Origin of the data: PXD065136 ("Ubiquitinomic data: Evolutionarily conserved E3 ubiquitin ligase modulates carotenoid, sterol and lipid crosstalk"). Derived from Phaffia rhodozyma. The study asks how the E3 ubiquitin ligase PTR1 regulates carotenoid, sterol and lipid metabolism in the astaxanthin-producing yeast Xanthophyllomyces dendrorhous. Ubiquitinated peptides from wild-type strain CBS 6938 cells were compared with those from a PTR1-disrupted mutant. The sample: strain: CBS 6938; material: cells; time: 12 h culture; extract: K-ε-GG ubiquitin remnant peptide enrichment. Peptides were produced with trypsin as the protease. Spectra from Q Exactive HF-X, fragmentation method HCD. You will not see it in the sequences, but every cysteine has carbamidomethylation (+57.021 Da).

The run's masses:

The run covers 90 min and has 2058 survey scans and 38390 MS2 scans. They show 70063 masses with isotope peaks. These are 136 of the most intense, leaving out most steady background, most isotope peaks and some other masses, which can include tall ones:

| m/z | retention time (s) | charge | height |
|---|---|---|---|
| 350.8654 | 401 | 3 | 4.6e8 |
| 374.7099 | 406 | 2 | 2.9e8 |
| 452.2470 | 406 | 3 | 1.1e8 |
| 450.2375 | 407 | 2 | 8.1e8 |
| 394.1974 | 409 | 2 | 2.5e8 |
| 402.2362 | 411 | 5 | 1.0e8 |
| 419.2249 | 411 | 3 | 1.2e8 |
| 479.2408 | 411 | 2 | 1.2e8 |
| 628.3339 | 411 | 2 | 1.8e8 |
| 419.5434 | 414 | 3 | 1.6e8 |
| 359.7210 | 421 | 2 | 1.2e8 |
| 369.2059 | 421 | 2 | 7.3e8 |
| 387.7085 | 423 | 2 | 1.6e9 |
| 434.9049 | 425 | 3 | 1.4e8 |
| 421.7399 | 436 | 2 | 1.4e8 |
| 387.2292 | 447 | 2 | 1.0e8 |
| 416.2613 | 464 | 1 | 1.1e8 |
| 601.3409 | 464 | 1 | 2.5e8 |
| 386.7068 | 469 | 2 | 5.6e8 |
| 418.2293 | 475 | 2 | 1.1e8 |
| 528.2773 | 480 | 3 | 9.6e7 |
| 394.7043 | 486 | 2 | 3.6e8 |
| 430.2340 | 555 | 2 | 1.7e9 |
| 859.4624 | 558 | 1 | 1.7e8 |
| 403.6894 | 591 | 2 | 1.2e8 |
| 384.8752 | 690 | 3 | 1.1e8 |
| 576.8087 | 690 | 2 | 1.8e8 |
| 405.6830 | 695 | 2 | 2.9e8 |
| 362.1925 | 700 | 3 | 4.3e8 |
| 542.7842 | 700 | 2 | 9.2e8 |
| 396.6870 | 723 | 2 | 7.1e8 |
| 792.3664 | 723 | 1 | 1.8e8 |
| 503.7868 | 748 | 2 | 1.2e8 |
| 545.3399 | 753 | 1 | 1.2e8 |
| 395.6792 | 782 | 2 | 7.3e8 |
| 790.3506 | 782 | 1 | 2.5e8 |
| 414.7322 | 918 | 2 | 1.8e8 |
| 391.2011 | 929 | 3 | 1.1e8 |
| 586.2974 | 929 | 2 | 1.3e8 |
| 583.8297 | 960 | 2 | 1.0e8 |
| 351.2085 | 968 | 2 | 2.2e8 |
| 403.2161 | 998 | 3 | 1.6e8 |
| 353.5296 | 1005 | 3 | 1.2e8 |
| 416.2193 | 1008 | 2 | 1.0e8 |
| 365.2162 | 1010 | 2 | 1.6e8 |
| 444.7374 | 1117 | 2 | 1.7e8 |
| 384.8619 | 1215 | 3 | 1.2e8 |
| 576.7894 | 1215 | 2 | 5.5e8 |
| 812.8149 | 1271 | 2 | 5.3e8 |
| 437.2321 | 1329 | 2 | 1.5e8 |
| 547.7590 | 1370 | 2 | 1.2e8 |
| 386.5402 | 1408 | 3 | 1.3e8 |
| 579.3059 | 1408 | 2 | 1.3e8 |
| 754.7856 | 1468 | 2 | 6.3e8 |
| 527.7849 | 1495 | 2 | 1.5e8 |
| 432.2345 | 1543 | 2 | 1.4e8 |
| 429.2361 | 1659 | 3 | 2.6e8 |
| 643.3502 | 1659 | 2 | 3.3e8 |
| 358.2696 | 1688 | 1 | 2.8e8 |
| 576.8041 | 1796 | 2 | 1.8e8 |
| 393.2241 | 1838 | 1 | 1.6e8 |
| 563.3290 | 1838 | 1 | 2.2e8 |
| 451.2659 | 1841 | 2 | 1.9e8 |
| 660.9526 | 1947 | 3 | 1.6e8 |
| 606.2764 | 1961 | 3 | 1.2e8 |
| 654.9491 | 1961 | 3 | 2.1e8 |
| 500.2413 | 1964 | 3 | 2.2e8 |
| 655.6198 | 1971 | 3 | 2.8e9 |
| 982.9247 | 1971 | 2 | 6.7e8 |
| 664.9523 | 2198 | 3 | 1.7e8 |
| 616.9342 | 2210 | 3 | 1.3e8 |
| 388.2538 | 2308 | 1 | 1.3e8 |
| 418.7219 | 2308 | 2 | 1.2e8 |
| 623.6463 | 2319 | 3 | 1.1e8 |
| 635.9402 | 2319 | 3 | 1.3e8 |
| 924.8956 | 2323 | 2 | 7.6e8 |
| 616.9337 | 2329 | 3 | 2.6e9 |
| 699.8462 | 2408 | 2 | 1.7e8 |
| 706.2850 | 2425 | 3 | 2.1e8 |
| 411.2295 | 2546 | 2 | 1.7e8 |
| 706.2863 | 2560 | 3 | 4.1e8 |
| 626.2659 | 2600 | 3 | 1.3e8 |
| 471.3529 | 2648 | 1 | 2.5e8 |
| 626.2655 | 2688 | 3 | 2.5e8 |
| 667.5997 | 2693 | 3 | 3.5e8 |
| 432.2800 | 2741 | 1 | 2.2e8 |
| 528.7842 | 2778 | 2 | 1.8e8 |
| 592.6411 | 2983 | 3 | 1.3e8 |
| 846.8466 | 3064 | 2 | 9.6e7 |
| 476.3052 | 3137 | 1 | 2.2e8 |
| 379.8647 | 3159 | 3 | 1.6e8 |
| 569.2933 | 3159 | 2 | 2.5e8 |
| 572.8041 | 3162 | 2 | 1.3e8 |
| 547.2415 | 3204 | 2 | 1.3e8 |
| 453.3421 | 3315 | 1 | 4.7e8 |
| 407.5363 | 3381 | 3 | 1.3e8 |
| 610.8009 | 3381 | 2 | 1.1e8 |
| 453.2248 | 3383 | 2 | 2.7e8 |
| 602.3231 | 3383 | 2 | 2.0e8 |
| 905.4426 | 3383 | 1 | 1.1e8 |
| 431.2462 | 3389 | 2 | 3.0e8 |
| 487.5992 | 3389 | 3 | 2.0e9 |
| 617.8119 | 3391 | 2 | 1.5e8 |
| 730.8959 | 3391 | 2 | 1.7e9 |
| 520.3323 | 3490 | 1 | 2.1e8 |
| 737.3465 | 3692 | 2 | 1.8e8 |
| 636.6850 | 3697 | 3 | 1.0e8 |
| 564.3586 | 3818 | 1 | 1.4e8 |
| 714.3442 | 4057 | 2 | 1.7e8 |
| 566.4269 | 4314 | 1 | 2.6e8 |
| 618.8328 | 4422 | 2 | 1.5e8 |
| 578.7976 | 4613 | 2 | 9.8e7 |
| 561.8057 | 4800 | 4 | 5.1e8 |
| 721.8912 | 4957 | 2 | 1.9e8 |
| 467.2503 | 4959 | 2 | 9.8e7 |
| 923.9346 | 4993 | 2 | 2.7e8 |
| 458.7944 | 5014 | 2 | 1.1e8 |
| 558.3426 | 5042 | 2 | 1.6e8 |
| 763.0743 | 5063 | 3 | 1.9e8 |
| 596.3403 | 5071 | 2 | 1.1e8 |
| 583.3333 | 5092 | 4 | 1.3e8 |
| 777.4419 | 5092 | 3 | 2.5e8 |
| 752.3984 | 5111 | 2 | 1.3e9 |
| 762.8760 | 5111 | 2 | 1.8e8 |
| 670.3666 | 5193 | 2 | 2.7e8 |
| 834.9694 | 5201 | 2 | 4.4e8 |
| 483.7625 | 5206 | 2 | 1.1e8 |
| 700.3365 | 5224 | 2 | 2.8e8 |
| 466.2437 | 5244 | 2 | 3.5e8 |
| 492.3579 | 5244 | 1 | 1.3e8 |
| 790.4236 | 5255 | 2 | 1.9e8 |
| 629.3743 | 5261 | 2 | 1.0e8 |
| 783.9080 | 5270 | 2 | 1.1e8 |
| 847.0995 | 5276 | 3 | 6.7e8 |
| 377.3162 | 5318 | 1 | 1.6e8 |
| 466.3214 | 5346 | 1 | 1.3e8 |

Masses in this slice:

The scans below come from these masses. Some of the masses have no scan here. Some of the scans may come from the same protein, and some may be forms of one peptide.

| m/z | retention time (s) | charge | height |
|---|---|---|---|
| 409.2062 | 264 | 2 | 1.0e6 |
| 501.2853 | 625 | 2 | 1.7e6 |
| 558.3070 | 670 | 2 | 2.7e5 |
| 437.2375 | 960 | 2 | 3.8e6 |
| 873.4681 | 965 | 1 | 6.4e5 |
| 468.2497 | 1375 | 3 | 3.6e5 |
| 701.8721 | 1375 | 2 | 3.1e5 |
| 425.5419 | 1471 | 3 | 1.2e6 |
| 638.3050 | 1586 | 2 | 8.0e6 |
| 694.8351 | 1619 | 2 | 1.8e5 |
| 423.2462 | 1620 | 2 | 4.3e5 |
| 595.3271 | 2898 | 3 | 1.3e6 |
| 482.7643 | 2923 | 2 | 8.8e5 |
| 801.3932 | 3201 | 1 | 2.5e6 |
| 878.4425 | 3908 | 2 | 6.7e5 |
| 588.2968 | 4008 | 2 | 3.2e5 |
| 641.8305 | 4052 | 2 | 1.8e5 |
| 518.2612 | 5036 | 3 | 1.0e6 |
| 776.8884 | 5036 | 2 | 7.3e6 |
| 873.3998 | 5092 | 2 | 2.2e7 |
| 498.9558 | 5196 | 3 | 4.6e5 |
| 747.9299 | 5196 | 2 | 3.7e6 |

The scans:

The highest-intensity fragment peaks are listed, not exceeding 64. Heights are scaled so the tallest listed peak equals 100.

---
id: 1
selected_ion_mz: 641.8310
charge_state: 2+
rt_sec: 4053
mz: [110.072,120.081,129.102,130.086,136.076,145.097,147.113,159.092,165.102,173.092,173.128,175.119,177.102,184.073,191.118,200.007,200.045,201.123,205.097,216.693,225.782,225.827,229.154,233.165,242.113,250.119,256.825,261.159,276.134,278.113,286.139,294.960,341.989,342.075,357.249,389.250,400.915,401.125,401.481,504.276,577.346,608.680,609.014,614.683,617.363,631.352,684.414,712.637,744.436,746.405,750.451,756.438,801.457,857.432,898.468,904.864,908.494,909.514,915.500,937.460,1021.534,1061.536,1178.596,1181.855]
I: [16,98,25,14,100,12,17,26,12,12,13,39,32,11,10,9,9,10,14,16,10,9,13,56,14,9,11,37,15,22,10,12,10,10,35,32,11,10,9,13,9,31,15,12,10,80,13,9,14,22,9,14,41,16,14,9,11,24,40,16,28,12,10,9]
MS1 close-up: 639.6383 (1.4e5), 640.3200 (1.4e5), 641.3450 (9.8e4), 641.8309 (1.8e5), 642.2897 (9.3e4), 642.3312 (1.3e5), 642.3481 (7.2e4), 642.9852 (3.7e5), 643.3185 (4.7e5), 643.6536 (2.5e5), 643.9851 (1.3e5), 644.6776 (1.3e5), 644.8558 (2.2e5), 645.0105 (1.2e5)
Top hit: GFYNGLGTNAIR [99%]
Protein: Mitochondrial fad carrier protein (A0A0F7SSS9, Phaffia rhodozyma)
Assigned peaks:
y1: 175.119
y6: 631.352
y7: 744.436
y8: 801.457
y9: 915.500
b2: 205.097
y9-NH3: 898.468
y10-NH3: 1061.536
a2: 177.102
Imm-F: 120.081
Imm-Y: 136.076

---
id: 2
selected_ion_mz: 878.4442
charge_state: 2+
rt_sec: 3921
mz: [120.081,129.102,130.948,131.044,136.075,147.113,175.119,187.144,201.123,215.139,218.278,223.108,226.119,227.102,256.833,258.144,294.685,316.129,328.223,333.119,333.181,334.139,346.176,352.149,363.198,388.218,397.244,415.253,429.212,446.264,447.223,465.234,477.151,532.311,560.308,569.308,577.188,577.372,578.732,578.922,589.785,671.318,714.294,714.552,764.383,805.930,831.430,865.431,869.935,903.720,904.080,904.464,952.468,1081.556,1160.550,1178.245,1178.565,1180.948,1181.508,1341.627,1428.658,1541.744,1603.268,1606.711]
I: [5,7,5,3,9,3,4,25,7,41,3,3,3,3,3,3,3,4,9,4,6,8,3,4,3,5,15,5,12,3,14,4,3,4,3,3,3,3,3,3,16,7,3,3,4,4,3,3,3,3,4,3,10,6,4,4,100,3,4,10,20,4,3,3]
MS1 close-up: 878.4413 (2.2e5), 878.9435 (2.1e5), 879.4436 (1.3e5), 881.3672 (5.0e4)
Top hit: TLISYPESTSNSLSTR [99%]
Protein: Nucleoporin protein Ndc1-Nup (A0A0F7SHZ0, Phaffia rhodozyma)
Assigned peaks:
y1: 175.119
y3: 363.198
y7: 764.383
y8: 865.431
y9: 952.468
y11: 1178.565
y11(2+): 589.785
y12: 1341.627
y12(2+): 671.318
y13: 1428.658
y14: 1541.744
b2: 215.139
b3: 328.223
b4: 415.253
y3-NH3: 346.176
y11-H2O: 1160.550
b4-H2O: 397.244
b5-H2O: 560.308
a2: 187.144
precursor-NH3(2+): 869.935
IS internal: 201.123
PE internal: 227.102
Imm-Y: 136.075

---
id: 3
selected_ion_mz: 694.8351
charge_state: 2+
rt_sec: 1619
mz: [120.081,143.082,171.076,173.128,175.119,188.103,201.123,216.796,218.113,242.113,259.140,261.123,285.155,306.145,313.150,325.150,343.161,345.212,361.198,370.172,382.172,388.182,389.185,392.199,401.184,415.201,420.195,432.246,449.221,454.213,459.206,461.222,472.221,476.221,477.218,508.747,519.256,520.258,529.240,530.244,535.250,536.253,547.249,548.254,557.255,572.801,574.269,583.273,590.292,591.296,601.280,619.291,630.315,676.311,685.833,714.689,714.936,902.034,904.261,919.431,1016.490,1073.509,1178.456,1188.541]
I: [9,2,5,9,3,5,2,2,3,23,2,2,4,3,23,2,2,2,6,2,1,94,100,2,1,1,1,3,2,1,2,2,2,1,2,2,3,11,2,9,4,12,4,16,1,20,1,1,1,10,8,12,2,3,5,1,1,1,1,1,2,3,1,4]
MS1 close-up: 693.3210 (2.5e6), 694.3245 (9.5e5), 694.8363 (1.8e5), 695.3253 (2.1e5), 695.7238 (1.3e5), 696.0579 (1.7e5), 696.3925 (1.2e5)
Top hit: TVDGPSNK[GG]DWR [90%]
Protein: Glyceraldehyde-3-phosphate dehydrogenase (GPD, O13507, Phaffia rhodozyma)
Assigned peaks:
y1: 175.119
y2: 361.198
y3: 476.221
y6: 919.431
y7: 1016.490
y7(2+): 508.747
y8: 1073.509
y9: 1188.541
b2: 201.123
b6: 557.255
a2: 173.128
precursor-H2O(2+): 685.833

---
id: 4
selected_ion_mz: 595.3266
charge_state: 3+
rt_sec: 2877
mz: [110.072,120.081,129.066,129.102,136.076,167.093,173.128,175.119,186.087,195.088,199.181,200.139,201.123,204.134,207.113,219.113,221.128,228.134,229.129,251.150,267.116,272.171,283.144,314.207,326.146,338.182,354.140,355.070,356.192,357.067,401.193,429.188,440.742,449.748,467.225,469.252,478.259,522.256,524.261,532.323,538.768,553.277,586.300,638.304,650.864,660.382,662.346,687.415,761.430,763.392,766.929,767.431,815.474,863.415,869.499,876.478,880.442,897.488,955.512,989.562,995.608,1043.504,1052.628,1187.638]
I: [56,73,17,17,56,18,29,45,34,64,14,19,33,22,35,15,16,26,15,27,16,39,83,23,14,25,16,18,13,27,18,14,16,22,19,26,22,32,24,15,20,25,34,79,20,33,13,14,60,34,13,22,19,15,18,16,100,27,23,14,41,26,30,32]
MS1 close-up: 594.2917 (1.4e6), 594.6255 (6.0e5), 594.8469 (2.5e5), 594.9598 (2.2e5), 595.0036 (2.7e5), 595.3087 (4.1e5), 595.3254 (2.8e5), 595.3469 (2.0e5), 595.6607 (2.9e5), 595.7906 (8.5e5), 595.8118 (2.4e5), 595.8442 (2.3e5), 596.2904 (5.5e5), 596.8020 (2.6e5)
Top hit: GAGANIIPSSTGAAK[GG]AVGK [50%]; else GAGANIIPSSTGAAKAVGK[GG] [40%]
Protein: Glyceraldehyde-3-phosphate dehydrogenase (GPD, O13507, Phaffia rhodozyma)
Assigned peaks, assuming the first:
y2: 204.134
y6: 687.415
y8: 815.474
y12: 1187.638
y13(2+): 650.864
b2: 129.066
b3: 186.087
y1-H2O: 129.102
b5-NH3: 354.140
b6-NH3: 467.225
Probable second peptide in the scan: TVLITGSSGGIGK (2+, m/z 595.34): b2 201.123, b3 314.207, y8 662.346, y9 763.392, y10 876.478, y11 989.562

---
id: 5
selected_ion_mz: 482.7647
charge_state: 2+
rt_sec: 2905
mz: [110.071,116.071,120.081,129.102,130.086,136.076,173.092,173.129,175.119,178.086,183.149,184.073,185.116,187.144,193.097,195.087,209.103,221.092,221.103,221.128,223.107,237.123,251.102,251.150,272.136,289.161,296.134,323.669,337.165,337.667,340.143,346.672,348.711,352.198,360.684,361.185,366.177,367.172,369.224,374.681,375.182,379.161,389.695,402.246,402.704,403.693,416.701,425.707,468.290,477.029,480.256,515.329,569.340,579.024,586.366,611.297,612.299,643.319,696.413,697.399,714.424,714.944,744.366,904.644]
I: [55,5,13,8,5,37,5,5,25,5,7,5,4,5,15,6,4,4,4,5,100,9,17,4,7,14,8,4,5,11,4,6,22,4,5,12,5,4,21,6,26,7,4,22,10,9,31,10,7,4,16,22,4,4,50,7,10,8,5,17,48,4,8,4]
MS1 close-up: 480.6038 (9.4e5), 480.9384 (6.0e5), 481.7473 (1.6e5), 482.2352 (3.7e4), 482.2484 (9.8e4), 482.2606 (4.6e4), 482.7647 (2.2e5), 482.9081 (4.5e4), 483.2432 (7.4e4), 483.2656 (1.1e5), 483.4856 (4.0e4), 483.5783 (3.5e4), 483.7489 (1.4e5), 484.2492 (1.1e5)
Top hit: SYQALLNR [99%]
Protein: Nucleoporin protein Ndc1-Nup (A0A0F7SHZ0, Phaffia rhodozyma)
Assigned peaks:
y1: 175.119
y2: 289.161
y3: 402.246
y4: 515.329
y5: 586.366
y6: 714.424
b2: 251.102
b3: 379.161
y2-NH3: 272.136
y5-NH3: 569.340
y6-NH3: 697.399
a2: 223.107
Imm-Y: 136.076

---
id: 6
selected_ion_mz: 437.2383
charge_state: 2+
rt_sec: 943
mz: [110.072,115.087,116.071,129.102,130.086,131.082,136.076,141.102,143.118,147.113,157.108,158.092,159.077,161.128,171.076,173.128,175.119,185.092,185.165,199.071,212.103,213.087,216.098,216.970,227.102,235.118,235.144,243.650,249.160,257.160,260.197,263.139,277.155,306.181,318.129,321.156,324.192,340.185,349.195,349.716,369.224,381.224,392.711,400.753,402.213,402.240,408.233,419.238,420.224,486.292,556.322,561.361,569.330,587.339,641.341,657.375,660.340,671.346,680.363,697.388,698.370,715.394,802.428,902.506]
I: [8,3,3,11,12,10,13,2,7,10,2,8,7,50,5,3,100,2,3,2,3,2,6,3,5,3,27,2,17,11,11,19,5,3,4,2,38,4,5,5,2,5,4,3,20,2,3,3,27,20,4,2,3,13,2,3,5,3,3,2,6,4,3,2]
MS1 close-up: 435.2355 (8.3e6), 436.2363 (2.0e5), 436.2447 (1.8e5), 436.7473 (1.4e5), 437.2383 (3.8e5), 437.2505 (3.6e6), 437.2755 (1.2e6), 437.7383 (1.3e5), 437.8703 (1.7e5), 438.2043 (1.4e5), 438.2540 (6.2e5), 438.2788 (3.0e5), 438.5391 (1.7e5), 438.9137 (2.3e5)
Top hit: ASQTPELK [99%]
Protein: Glyceraldehyde-3-phosphate dehydrogenase (GPD, O13507, Phaffia rhodozyma)
Assigned peaks:
y1: 147.113
y2: 260.197
y4: 486.292
y4(2+): 243.650
y5: 587.339
y6: 715.394
y7: 802.428
b2: 159.077
y1-H2O: 129.102
y1-NH3: 130.086
y5-H2O: 569.330
y6-H2O: 697.388
y6-NH3: 698.370
y6-H2O(2+): 349.195
y7-H2O(2+): 392.711
a2: 131.082

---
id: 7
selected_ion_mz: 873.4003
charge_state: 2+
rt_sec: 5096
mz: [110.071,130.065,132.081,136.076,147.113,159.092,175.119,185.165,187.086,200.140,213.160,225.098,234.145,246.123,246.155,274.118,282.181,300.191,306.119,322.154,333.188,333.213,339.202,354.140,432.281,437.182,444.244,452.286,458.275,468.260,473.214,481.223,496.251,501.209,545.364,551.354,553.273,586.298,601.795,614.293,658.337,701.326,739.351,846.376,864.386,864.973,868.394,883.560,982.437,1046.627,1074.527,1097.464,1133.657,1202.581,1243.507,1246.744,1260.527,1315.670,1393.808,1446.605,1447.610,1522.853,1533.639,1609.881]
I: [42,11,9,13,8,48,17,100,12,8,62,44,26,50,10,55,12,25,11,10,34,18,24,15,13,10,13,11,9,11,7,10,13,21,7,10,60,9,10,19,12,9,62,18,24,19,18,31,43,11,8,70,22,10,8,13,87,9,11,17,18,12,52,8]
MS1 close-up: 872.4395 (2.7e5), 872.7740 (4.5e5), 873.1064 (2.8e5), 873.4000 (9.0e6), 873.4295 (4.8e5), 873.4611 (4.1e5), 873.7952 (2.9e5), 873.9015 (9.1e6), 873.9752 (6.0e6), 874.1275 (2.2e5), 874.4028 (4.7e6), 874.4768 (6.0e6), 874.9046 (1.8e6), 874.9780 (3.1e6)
Top hit: LVSWYDNEWGYSAR [99%]
Protein: Glyceraldehyde-3-phosphate dehydrogenase (GPD, O13507, Phaffia rhodozyma)
Assigned peaks:
y1: 175.119
y2: 246.155
y3: 333.188
y4: 496.251
y5: 553.273
y6: 739.351
y7: 868.394
y8: 982.437
y9: 1097.464
y10: 1260.527
y11: 1446.605
y12: 1533.639
b2: 213.160
b3: 300.191
y10-NH3: 1243.507
b3-H2O: 282.181
b4-H2O: 468.260
a2: 185.165
precursor-H2O(2+): 864.386
SW-CO internal: 246.123
SW internal: 274.118
SWY internal: 437.182
Imm-Y: 136.076
Imm-W: 159.092
y11 isotope: 1447.610

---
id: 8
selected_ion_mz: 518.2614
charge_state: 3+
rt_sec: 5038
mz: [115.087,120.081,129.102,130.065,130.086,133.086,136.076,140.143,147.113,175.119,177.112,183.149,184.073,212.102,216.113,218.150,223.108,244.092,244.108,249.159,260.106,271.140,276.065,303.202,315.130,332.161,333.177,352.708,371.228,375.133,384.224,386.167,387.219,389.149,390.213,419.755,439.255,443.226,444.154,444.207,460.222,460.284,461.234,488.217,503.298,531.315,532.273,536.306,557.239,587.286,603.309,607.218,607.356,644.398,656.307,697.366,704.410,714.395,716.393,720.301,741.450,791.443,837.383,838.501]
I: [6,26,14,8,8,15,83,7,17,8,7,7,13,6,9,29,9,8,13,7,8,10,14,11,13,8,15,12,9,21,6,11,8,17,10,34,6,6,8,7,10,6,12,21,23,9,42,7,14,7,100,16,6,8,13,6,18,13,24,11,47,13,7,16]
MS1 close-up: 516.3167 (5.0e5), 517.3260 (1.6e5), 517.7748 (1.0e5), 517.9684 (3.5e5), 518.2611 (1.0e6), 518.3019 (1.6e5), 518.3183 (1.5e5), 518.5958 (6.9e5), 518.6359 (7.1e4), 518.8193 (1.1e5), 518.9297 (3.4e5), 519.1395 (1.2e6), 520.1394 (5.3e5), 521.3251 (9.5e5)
Top hit: VCDLVSYIAAQDAK [99%]
Protein: Glyceraldehyde-3-phosphate dehydrogenase (GPD, O13507, Phaffia rhodozyma)
Assigned peaks:
y1: 147.113
y2: 218.150
y3: 333.177
y4: 461.234
y5: 532.273
y6: 603.309
y7: 716.393
b2: 260.106
b3: 375.133
b4: 488.217
b5: 587.286
b7: 837.383
y1-H2O: 129.102
y1-NH3: 130.086
y4-H2O: 443.226
y4-NH3: 444.207
b6-H2O: 656.307
a4: 460.222
QD internal: 244.092
AAQ internal: 271.140
CD internal: 276.065
AQD internal: 315.130
IAAQ internal: 384.224
AAQD internal: 386.167
CDL internal: 389.149
Imm-Y: 136.076

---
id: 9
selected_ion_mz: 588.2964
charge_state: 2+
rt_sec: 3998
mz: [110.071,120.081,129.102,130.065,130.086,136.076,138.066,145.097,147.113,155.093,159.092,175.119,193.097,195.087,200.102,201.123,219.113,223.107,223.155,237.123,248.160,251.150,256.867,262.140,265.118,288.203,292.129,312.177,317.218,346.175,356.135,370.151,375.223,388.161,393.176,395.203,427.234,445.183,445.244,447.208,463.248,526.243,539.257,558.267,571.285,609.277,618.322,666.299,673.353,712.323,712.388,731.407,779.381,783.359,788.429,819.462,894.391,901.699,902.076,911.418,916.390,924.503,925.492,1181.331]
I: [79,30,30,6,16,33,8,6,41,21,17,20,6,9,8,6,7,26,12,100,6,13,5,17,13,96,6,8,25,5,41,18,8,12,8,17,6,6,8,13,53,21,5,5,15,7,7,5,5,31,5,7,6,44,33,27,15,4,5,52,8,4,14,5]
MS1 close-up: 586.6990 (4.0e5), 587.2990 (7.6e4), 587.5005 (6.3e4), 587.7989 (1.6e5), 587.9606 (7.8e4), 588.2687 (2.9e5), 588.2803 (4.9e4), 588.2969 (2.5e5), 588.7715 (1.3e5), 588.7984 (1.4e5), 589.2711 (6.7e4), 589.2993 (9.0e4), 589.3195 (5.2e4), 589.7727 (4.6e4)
Top hit: SYHGLWDGLK [99%]
Protein: Mitochondrial fad carrier protein (A0A0F7SSS9, Phaffia rhodozyma)
Assigned peaks:
y1: 147.113
y3: 317.218
y5: 618.322
y6: 731.407
y7: 788.429
y8: 925.492
y8(2+): 463.248
b3: 388.161
b4: 445.183
b5: 558.267
b8: 916.390
y1-H2O: 129.102
y1-NH3: 130.086
b3-H2O: 370.151
a2: 223.107
Imm-H: 110.071
Imm-Y: 136.076
Imm-W: 159.092
Probable second peptide in the scan: TYQAWMGYR (2+, m/z 588.27): y1 175.119, b2 265.118, b3 393.176, y3 395.203, y4 526.243, y5 712.323, y6 783.359, y7 911.418

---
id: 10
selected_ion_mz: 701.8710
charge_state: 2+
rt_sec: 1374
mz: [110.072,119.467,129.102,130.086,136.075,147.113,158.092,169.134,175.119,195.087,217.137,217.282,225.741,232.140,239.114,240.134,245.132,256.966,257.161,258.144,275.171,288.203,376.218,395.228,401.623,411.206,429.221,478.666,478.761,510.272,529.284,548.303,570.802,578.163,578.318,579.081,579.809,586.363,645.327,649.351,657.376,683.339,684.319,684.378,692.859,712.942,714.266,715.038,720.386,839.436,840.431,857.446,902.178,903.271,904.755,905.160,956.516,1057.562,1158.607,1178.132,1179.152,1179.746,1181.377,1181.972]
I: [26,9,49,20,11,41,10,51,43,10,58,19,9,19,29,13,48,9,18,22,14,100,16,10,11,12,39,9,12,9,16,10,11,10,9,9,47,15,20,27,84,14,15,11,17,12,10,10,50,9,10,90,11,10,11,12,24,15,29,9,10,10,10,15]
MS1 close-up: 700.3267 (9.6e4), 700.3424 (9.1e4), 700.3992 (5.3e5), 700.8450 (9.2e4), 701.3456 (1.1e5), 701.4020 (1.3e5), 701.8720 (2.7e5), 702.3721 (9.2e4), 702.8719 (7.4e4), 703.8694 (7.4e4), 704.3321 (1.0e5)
Top hit: LMTTVHATTATQK [99%]
Protein: Glyceraldehyde-3-phosphate dehydrogenase (GPD, O13507, Phaffia rhodozyma)
Assigned peaks:
y1: 147.113
y2: 275.171
y3: 376.218
y5: 548.303
y6: 649.351
y7: 720.386
y8: 857.446
y9: 956.516
y9(2+): 478.761
y10: 1057.562
y10(2+): 529.284
y11: 1158.607
y11(2+): 579.809
y12(2+): 645.327
b2: 245.132
y1-H2O: 129.102
y1-NH3: 130.086
y2-H2O: 257.161
y2-NH3: 258.144
y8-H2O: 839.436
y11-H2O(2+): 570.802
a2: 217.137
precursor-H2O(2+): 692.859
Imm-H: 110.072

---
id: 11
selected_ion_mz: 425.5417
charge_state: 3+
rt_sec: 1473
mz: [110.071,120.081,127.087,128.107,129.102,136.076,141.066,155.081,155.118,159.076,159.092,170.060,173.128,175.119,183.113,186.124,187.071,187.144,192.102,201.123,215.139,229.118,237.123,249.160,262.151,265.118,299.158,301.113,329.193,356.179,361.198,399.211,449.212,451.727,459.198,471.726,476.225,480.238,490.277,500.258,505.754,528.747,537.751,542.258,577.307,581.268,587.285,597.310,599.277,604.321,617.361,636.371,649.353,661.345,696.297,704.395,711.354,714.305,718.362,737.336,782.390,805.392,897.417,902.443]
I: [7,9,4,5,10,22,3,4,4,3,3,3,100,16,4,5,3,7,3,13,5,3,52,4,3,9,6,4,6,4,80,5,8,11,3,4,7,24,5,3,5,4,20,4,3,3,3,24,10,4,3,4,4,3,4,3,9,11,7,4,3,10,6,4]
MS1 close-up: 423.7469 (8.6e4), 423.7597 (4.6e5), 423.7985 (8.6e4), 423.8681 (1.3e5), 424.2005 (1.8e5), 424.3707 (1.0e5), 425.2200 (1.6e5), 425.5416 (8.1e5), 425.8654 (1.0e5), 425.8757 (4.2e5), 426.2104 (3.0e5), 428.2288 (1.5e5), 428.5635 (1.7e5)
Against scan 3, the neutral mass is about 114.05 Da lighter. Shared peaks include scan 3's b2, y1, y2 and y3. Moved by the same mass, divided by the ion's charge: scan 3's y6 to 805.392, y7 to 902.443, y7(2+) to 451.727.
Top hit: TVDGPSNKDWR [99%]
Protein: Glyceraldehyde-3-phosphate dehydrogenase (GPD, O13507, Phaffia rhodozyma)
Assigned peaks:
y1: 175.119
y2: 361.198
y3: 476.225
y4: 604.321
y5: 718.362
y6: 805.392
y7: 902.443
y7(2+): 451.727
y8(2+): 480.238
y9(2+): 537.751
y10(2+): 587.285
b2: 201.123
y3-NH3: 459.198
y8-NH3(2+): 471.726
y9-H2O(2+): 528.747
b2-H2O: 183.113
a2: 173.128
GP-CO internal: 127.087
GP internal: 155.081
PSNKD internal: 542.258
Imm-W: 159.092

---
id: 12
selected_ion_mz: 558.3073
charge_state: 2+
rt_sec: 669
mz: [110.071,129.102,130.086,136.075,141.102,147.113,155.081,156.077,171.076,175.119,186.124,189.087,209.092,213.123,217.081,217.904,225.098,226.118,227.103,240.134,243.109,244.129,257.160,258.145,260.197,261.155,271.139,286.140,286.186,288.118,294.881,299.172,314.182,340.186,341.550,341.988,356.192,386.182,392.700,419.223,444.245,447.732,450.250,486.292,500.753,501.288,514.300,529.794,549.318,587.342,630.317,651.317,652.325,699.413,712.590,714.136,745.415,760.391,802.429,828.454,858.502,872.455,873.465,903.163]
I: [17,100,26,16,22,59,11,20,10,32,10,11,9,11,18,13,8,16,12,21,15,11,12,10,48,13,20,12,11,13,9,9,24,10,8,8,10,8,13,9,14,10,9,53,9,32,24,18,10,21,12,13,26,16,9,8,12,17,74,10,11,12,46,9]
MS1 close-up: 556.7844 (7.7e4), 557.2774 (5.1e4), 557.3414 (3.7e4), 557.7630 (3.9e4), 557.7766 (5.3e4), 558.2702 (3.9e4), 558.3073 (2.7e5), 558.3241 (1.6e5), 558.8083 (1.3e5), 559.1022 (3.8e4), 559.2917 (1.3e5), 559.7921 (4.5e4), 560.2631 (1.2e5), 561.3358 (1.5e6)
Compared with scan 6, this peptide measures about 242.14 Da heavier. Recurring here: scan 6's y1, y2, y4, y5 and y7.
Top hit: K[GG]ASQTPELK [99%]
Protein: Glyceraldehyde-3-phosphate dehydrogenase (GPD, O13507, Phaffia rhodozyma)
Assigned peaks:
y1: 147.113
y2: 260.197
y4: 486.292
y5: 587.342
y7: 802.429
y8: 873.465
b2: 314.182
b5: 630.317
y1-H2O: 129.102
y1-NH3: 130.086
a2: 286.186
PEL internal: 340.186

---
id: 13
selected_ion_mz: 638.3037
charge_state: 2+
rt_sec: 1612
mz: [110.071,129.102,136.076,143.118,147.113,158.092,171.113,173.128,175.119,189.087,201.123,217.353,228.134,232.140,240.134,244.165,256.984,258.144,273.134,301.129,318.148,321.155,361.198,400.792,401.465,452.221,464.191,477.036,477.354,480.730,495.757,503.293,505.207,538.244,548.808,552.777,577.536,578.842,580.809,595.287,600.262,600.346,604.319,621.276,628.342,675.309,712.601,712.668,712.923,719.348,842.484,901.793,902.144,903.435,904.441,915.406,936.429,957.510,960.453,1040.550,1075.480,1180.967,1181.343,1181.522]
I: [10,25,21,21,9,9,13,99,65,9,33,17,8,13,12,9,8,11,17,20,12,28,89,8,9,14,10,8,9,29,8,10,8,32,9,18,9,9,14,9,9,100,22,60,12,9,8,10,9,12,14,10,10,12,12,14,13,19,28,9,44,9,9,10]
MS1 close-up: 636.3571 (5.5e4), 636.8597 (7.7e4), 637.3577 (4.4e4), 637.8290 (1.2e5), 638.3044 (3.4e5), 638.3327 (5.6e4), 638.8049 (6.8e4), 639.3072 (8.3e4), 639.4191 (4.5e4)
Against scan 11, this peptide measures about 0.99 Da heavier. Shared peaks include that scan's b2, y1, y2 and y4. Shifted by that mass, divided by the ion's charge: scan 11's y5 to 719.348, y7 to 903.435, y7(2+) to 452.221, y8(2+) to 480.730, y9(2+) to 538.244.
Top hit: TVDGPSN[Deamidated]KDWR [99%]
Protein: Glyceraldehyde-3-phosphate dehydrogenase (GPD, O13507, Phaffia rhodozyma)
Assigned peaks:
y1: 175.119
y2: 361.198
y4: 604.319
y5: 719.348
y7: 903.435
y7(2+): 452.221
y8: 960.453
y8(2+): 480.730
y9: 1075.480
y9(2+): 538.244
b2: 201.123
b9: 915.406
y1-NH3: 158.092
a2: 173.128
y7 isotope: 904.441

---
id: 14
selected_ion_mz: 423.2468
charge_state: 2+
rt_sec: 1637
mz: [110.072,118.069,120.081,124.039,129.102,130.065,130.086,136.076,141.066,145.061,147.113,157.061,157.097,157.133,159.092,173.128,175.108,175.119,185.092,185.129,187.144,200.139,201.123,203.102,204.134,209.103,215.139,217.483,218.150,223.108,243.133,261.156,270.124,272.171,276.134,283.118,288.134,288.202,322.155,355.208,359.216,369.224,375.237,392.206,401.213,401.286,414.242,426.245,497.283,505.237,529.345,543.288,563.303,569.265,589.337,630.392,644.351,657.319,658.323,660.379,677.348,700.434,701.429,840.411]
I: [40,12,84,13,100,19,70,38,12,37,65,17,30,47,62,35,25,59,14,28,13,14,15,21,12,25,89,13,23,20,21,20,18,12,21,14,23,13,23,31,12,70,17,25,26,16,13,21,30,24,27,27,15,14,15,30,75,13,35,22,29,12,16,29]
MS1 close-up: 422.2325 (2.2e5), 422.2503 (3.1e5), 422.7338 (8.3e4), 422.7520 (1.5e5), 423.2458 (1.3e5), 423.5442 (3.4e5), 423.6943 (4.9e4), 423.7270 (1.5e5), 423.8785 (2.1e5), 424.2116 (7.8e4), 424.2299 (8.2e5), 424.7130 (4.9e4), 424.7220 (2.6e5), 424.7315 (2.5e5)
Top hit: SGATQILR [90%]
Protein: Nucleoporin protein Ndc1-Nup (A0A0F7SHZ0, Phaffia rhodozyma)
Assigned peaks:
y1: 175.119
y2: 288.202
y3: 401.286
y4: 529.345
y5: 630.392
y6: 701.429
b2: 145.061
precursor-H2O(2+): 414.242

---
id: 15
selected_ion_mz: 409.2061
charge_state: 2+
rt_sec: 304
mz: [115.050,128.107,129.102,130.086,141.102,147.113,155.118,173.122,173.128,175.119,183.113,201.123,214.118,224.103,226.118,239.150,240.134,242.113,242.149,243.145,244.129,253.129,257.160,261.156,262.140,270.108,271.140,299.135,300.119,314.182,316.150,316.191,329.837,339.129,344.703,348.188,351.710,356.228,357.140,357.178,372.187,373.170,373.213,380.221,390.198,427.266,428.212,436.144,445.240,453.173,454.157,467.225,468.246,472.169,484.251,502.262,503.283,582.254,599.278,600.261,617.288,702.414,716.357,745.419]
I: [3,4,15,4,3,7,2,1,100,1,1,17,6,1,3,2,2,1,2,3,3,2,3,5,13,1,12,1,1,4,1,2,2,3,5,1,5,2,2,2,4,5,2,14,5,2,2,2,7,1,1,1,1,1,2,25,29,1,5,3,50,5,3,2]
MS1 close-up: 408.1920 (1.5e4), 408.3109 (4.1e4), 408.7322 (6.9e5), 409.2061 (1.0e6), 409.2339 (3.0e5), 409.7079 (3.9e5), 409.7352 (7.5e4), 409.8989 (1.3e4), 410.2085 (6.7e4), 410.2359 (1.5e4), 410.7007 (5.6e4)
Relative to scan 11, this peptide measures about 457.21 Da lighter. Recurring here: scan 11's b2. Shifted by that mass: scan 11's y4 to 147.113 (y1 here), y5 to 261.156 (y2 here), y6 to 348.188 (y3 here), y7 to 445.240 (y4 here).
Top hit: TVDGPSNK [99%]
Protein: Glyceraldehyde-3-phosphate dehydrogenase (GPD, O13507, Phaffia rhodozyma)
Assigned peaks:
y1: 147.113
y2: 261.156
y3: 348.188
y4: 445.240
y5: 502.262
y6: 617.288
y7: 716.357
b2: 201.123
b3: 316.150
b4: 373.170
y1-H2O: 129.102
y1-NH3: 130.086
y2-H2O: 243.145
y2-NH3: 244.129
y4-NH3: 428.212
y4-H2O(2+): 214.118
y5-H2O: 484.251
y6-H2O: 599.278
y6-NH3: 600.261
b2-H2O: 183.113
a2: 173.128
GPS-H2O internal: 224.103
GPS internal: 242.113
DGP internal: 270.108
PSN internal: 299.135
DGPS internal: 357.140

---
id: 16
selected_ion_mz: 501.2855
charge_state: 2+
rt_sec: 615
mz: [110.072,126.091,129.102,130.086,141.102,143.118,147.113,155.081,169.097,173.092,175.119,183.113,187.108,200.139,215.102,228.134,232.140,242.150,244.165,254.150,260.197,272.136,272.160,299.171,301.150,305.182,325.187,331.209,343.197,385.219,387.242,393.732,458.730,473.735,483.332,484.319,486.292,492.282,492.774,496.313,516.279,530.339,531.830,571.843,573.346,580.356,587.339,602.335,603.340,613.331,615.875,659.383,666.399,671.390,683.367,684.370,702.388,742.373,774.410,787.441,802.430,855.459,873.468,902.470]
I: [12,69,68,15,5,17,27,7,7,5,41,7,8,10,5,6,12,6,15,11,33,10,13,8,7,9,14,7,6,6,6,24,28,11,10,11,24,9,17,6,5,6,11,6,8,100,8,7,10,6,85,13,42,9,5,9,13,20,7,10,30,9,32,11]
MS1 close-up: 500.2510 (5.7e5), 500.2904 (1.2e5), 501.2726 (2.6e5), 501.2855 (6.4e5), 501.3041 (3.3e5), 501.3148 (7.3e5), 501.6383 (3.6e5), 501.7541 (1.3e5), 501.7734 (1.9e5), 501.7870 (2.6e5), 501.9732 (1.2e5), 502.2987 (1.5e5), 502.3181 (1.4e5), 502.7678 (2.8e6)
Relative to scan 12, the neutral mass is about 114.04 Da lighter. The peaks in common include that scan's y1, y2, y4, y5, y7 and y8. Moved by the same mass: scan 12's b2 to 200.139, b5 to 516.279.
Top hit: KASQTPELK [99%]
Protein: Glyceraldehyde-3-phosphate dehydrogenase (GPD, O13507, Phaffia rhodozyma)
Assigned peaks:
y1: 147.113
y2: 260.197
y4: 486.292
y5: 587.339
y7: 802.430
y8: 873.468
b2: 200.139
b5: 516.279
b6: 613.331
b7: 742.373
b8: 855.459
y1-H2O: 129.102
y1-NH3: 130.086
b2-NH3: 183.113
precursor-H2O(2+): 492.282
precursor-NH3(2+): 492.774

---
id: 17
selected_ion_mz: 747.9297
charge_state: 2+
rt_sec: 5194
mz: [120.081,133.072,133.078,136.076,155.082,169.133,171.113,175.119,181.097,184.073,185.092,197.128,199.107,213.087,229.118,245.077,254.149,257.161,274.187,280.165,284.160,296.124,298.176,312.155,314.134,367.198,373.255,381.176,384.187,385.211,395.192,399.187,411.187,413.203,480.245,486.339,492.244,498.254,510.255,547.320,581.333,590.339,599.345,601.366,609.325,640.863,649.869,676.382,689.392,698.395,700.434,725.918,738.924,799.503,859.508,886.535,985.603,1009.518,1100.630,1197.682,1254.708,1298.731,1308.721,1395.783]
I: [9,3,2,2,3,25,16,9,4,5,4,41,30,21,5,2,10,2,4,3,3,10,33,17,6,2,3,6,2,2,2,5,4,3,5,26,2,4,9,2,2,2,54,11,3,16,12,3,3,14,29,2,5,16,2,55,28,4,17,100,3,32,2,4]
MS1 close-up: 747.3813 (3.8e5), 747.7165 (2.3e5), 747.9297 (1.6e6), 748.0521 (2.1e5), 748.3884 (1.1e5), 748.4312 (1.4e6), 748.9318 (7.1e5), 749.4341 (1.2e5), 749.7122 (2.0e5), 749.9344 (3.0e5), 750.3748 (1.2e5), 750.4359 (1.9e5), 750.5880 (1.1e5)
Top hit: VPTPDVSVVDLVVR [99%]
Protein: Glyceraldehyde-3-phosphate dehydrogenase (GPD, O13507, Phaffia rhodozyma)
Assigned peaks:
y1: 175.119
y2: 274.187
y3: 373.255
y4: 486.339
y5: 601.366
y6: 700.434
y7: 799.503
y8: 886.535
y9: 985.603
y10: 1100.630
y11: 1197.682
y11(2+): 599.345
y12: 1298.731
y12(2+): 649.869
y13: 1395.783
y13(2+): 698.395
b2: 197.128
b3: 298.176
b5: 510.255
b6: 609.325
b10: 1009.518
y2-NH3: 257.161
y11-H2O(2+): 590.339
y12-H2O(2+): 640.863
y13-H2O(2+): 689.392
b3-H2O: 280.165
b5-H2O: 492.244
a2: 169.133
a6: 581.333
precursor-H2O(2+): 738.924
PT-CO internal: 171.113
PT-H2O internal: 181.097
PD-CO internal: 185.092
PT internal: 199.107
PD internal: 213.087
DL internal: 229.118
TPD-H2O internal: 296.124
PDV internal: 312.155
TPD internal: 314.134
PDVS internal: 399.187
PTPD internal: 411.187
TPDV internal: 413.203
PDVSV internal: 498.254

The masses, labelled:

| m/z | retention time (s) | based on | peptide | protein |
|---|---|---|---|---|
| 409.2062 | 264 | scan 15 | TVDGPSNK | GPD |
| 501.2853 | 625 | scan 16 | KASQTPELK | GPD |
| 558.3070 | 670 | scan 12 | K[GG]ASQTPELK | GPD |
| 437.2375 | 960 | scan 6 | ASQTPELK | GPD |
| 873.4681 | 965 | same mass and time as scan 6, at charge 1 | ASQTPELK | GPD |
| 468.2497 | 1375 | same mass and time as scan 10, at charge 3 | LMTTVHATTATQK | GPD |
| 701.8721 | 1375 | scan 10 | LMTTVHATTATQK | GPD |
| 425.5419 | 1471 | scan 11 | TVDGPSNKDWR | GPD |
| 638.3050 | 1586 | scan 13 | TVDGPSN[Deamidated]KDWR | GPD |
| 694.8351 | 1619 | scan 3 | TVDGPSNK[GG]DWR | GPD |
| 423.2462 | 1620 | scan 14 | SGATQILR | Nucleoporin protein Ndc1-Nup (A0A0F7SHZ0) |
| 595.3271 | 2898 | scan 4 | GAGANIIPSSTGAAK[GG]AVGK (site uncertain) | GPD |
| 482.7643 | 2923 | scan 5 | SYQALLNR | Nucleoporin protein Ndc1-Nup (A0A0F7SHZ0) |
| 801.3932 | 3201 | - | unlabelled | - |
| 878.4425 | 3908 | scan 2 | TLISYPESTSNSLSTR | Nucleoporin protein Ndc1-Nup (A0A0F7SHZ0) |
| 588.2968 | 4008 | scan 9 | SYHGLWDGLK | Mitochondrial fad carrier protein (A0A0F7SSS9) |
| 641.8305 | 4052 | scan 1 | GFYNGLGTNAIR | Mitochondrial fad carrier protein (A0A0F7SSS9) |
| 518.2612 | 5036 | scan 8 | VCDLVSYIAAQDAK | GPD |
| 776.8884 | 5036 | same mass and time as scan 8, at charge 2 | VCDLVSYIAAQDAK | GPD |
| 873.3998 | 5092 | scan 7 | LVSWYDNEWGYSAR | GPD |
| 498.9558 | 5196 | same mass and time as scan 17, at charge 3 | VPTPDVSVVDLVVR | GPD |
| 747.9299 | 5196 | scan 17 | VPTPDVSVVDLVVR | GPD |

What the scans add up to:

- Scans 1 and 9: 2 peptides of Mitochondrial fad carrier protein (A0A0F7SSS9, Phaffia rhodozyma). These scans cover residues 157-166 and 283-294 of its 329 residues.
- Scans 2, 5 and 14: 3 peptides of Nucleoporin protein Ndc1-Nup (A0A0F7SHZ0, Phaffia rhodozyma). These scans cover residues 11-18, 107-122 and 379-386 of its 658 residues.
- Scans 3, 4, 6, 7, 8, 10, 11, 12, 13, 15, 16 and 17: 9 peptides of Glyceraldehyde-3-phosphate dehydrogenase (GPD, O13507, Phaffia rhodozyma). These scans cover residues 173-196, 200-218, 234-247, 263-271 and 310-337 of its 338 residues.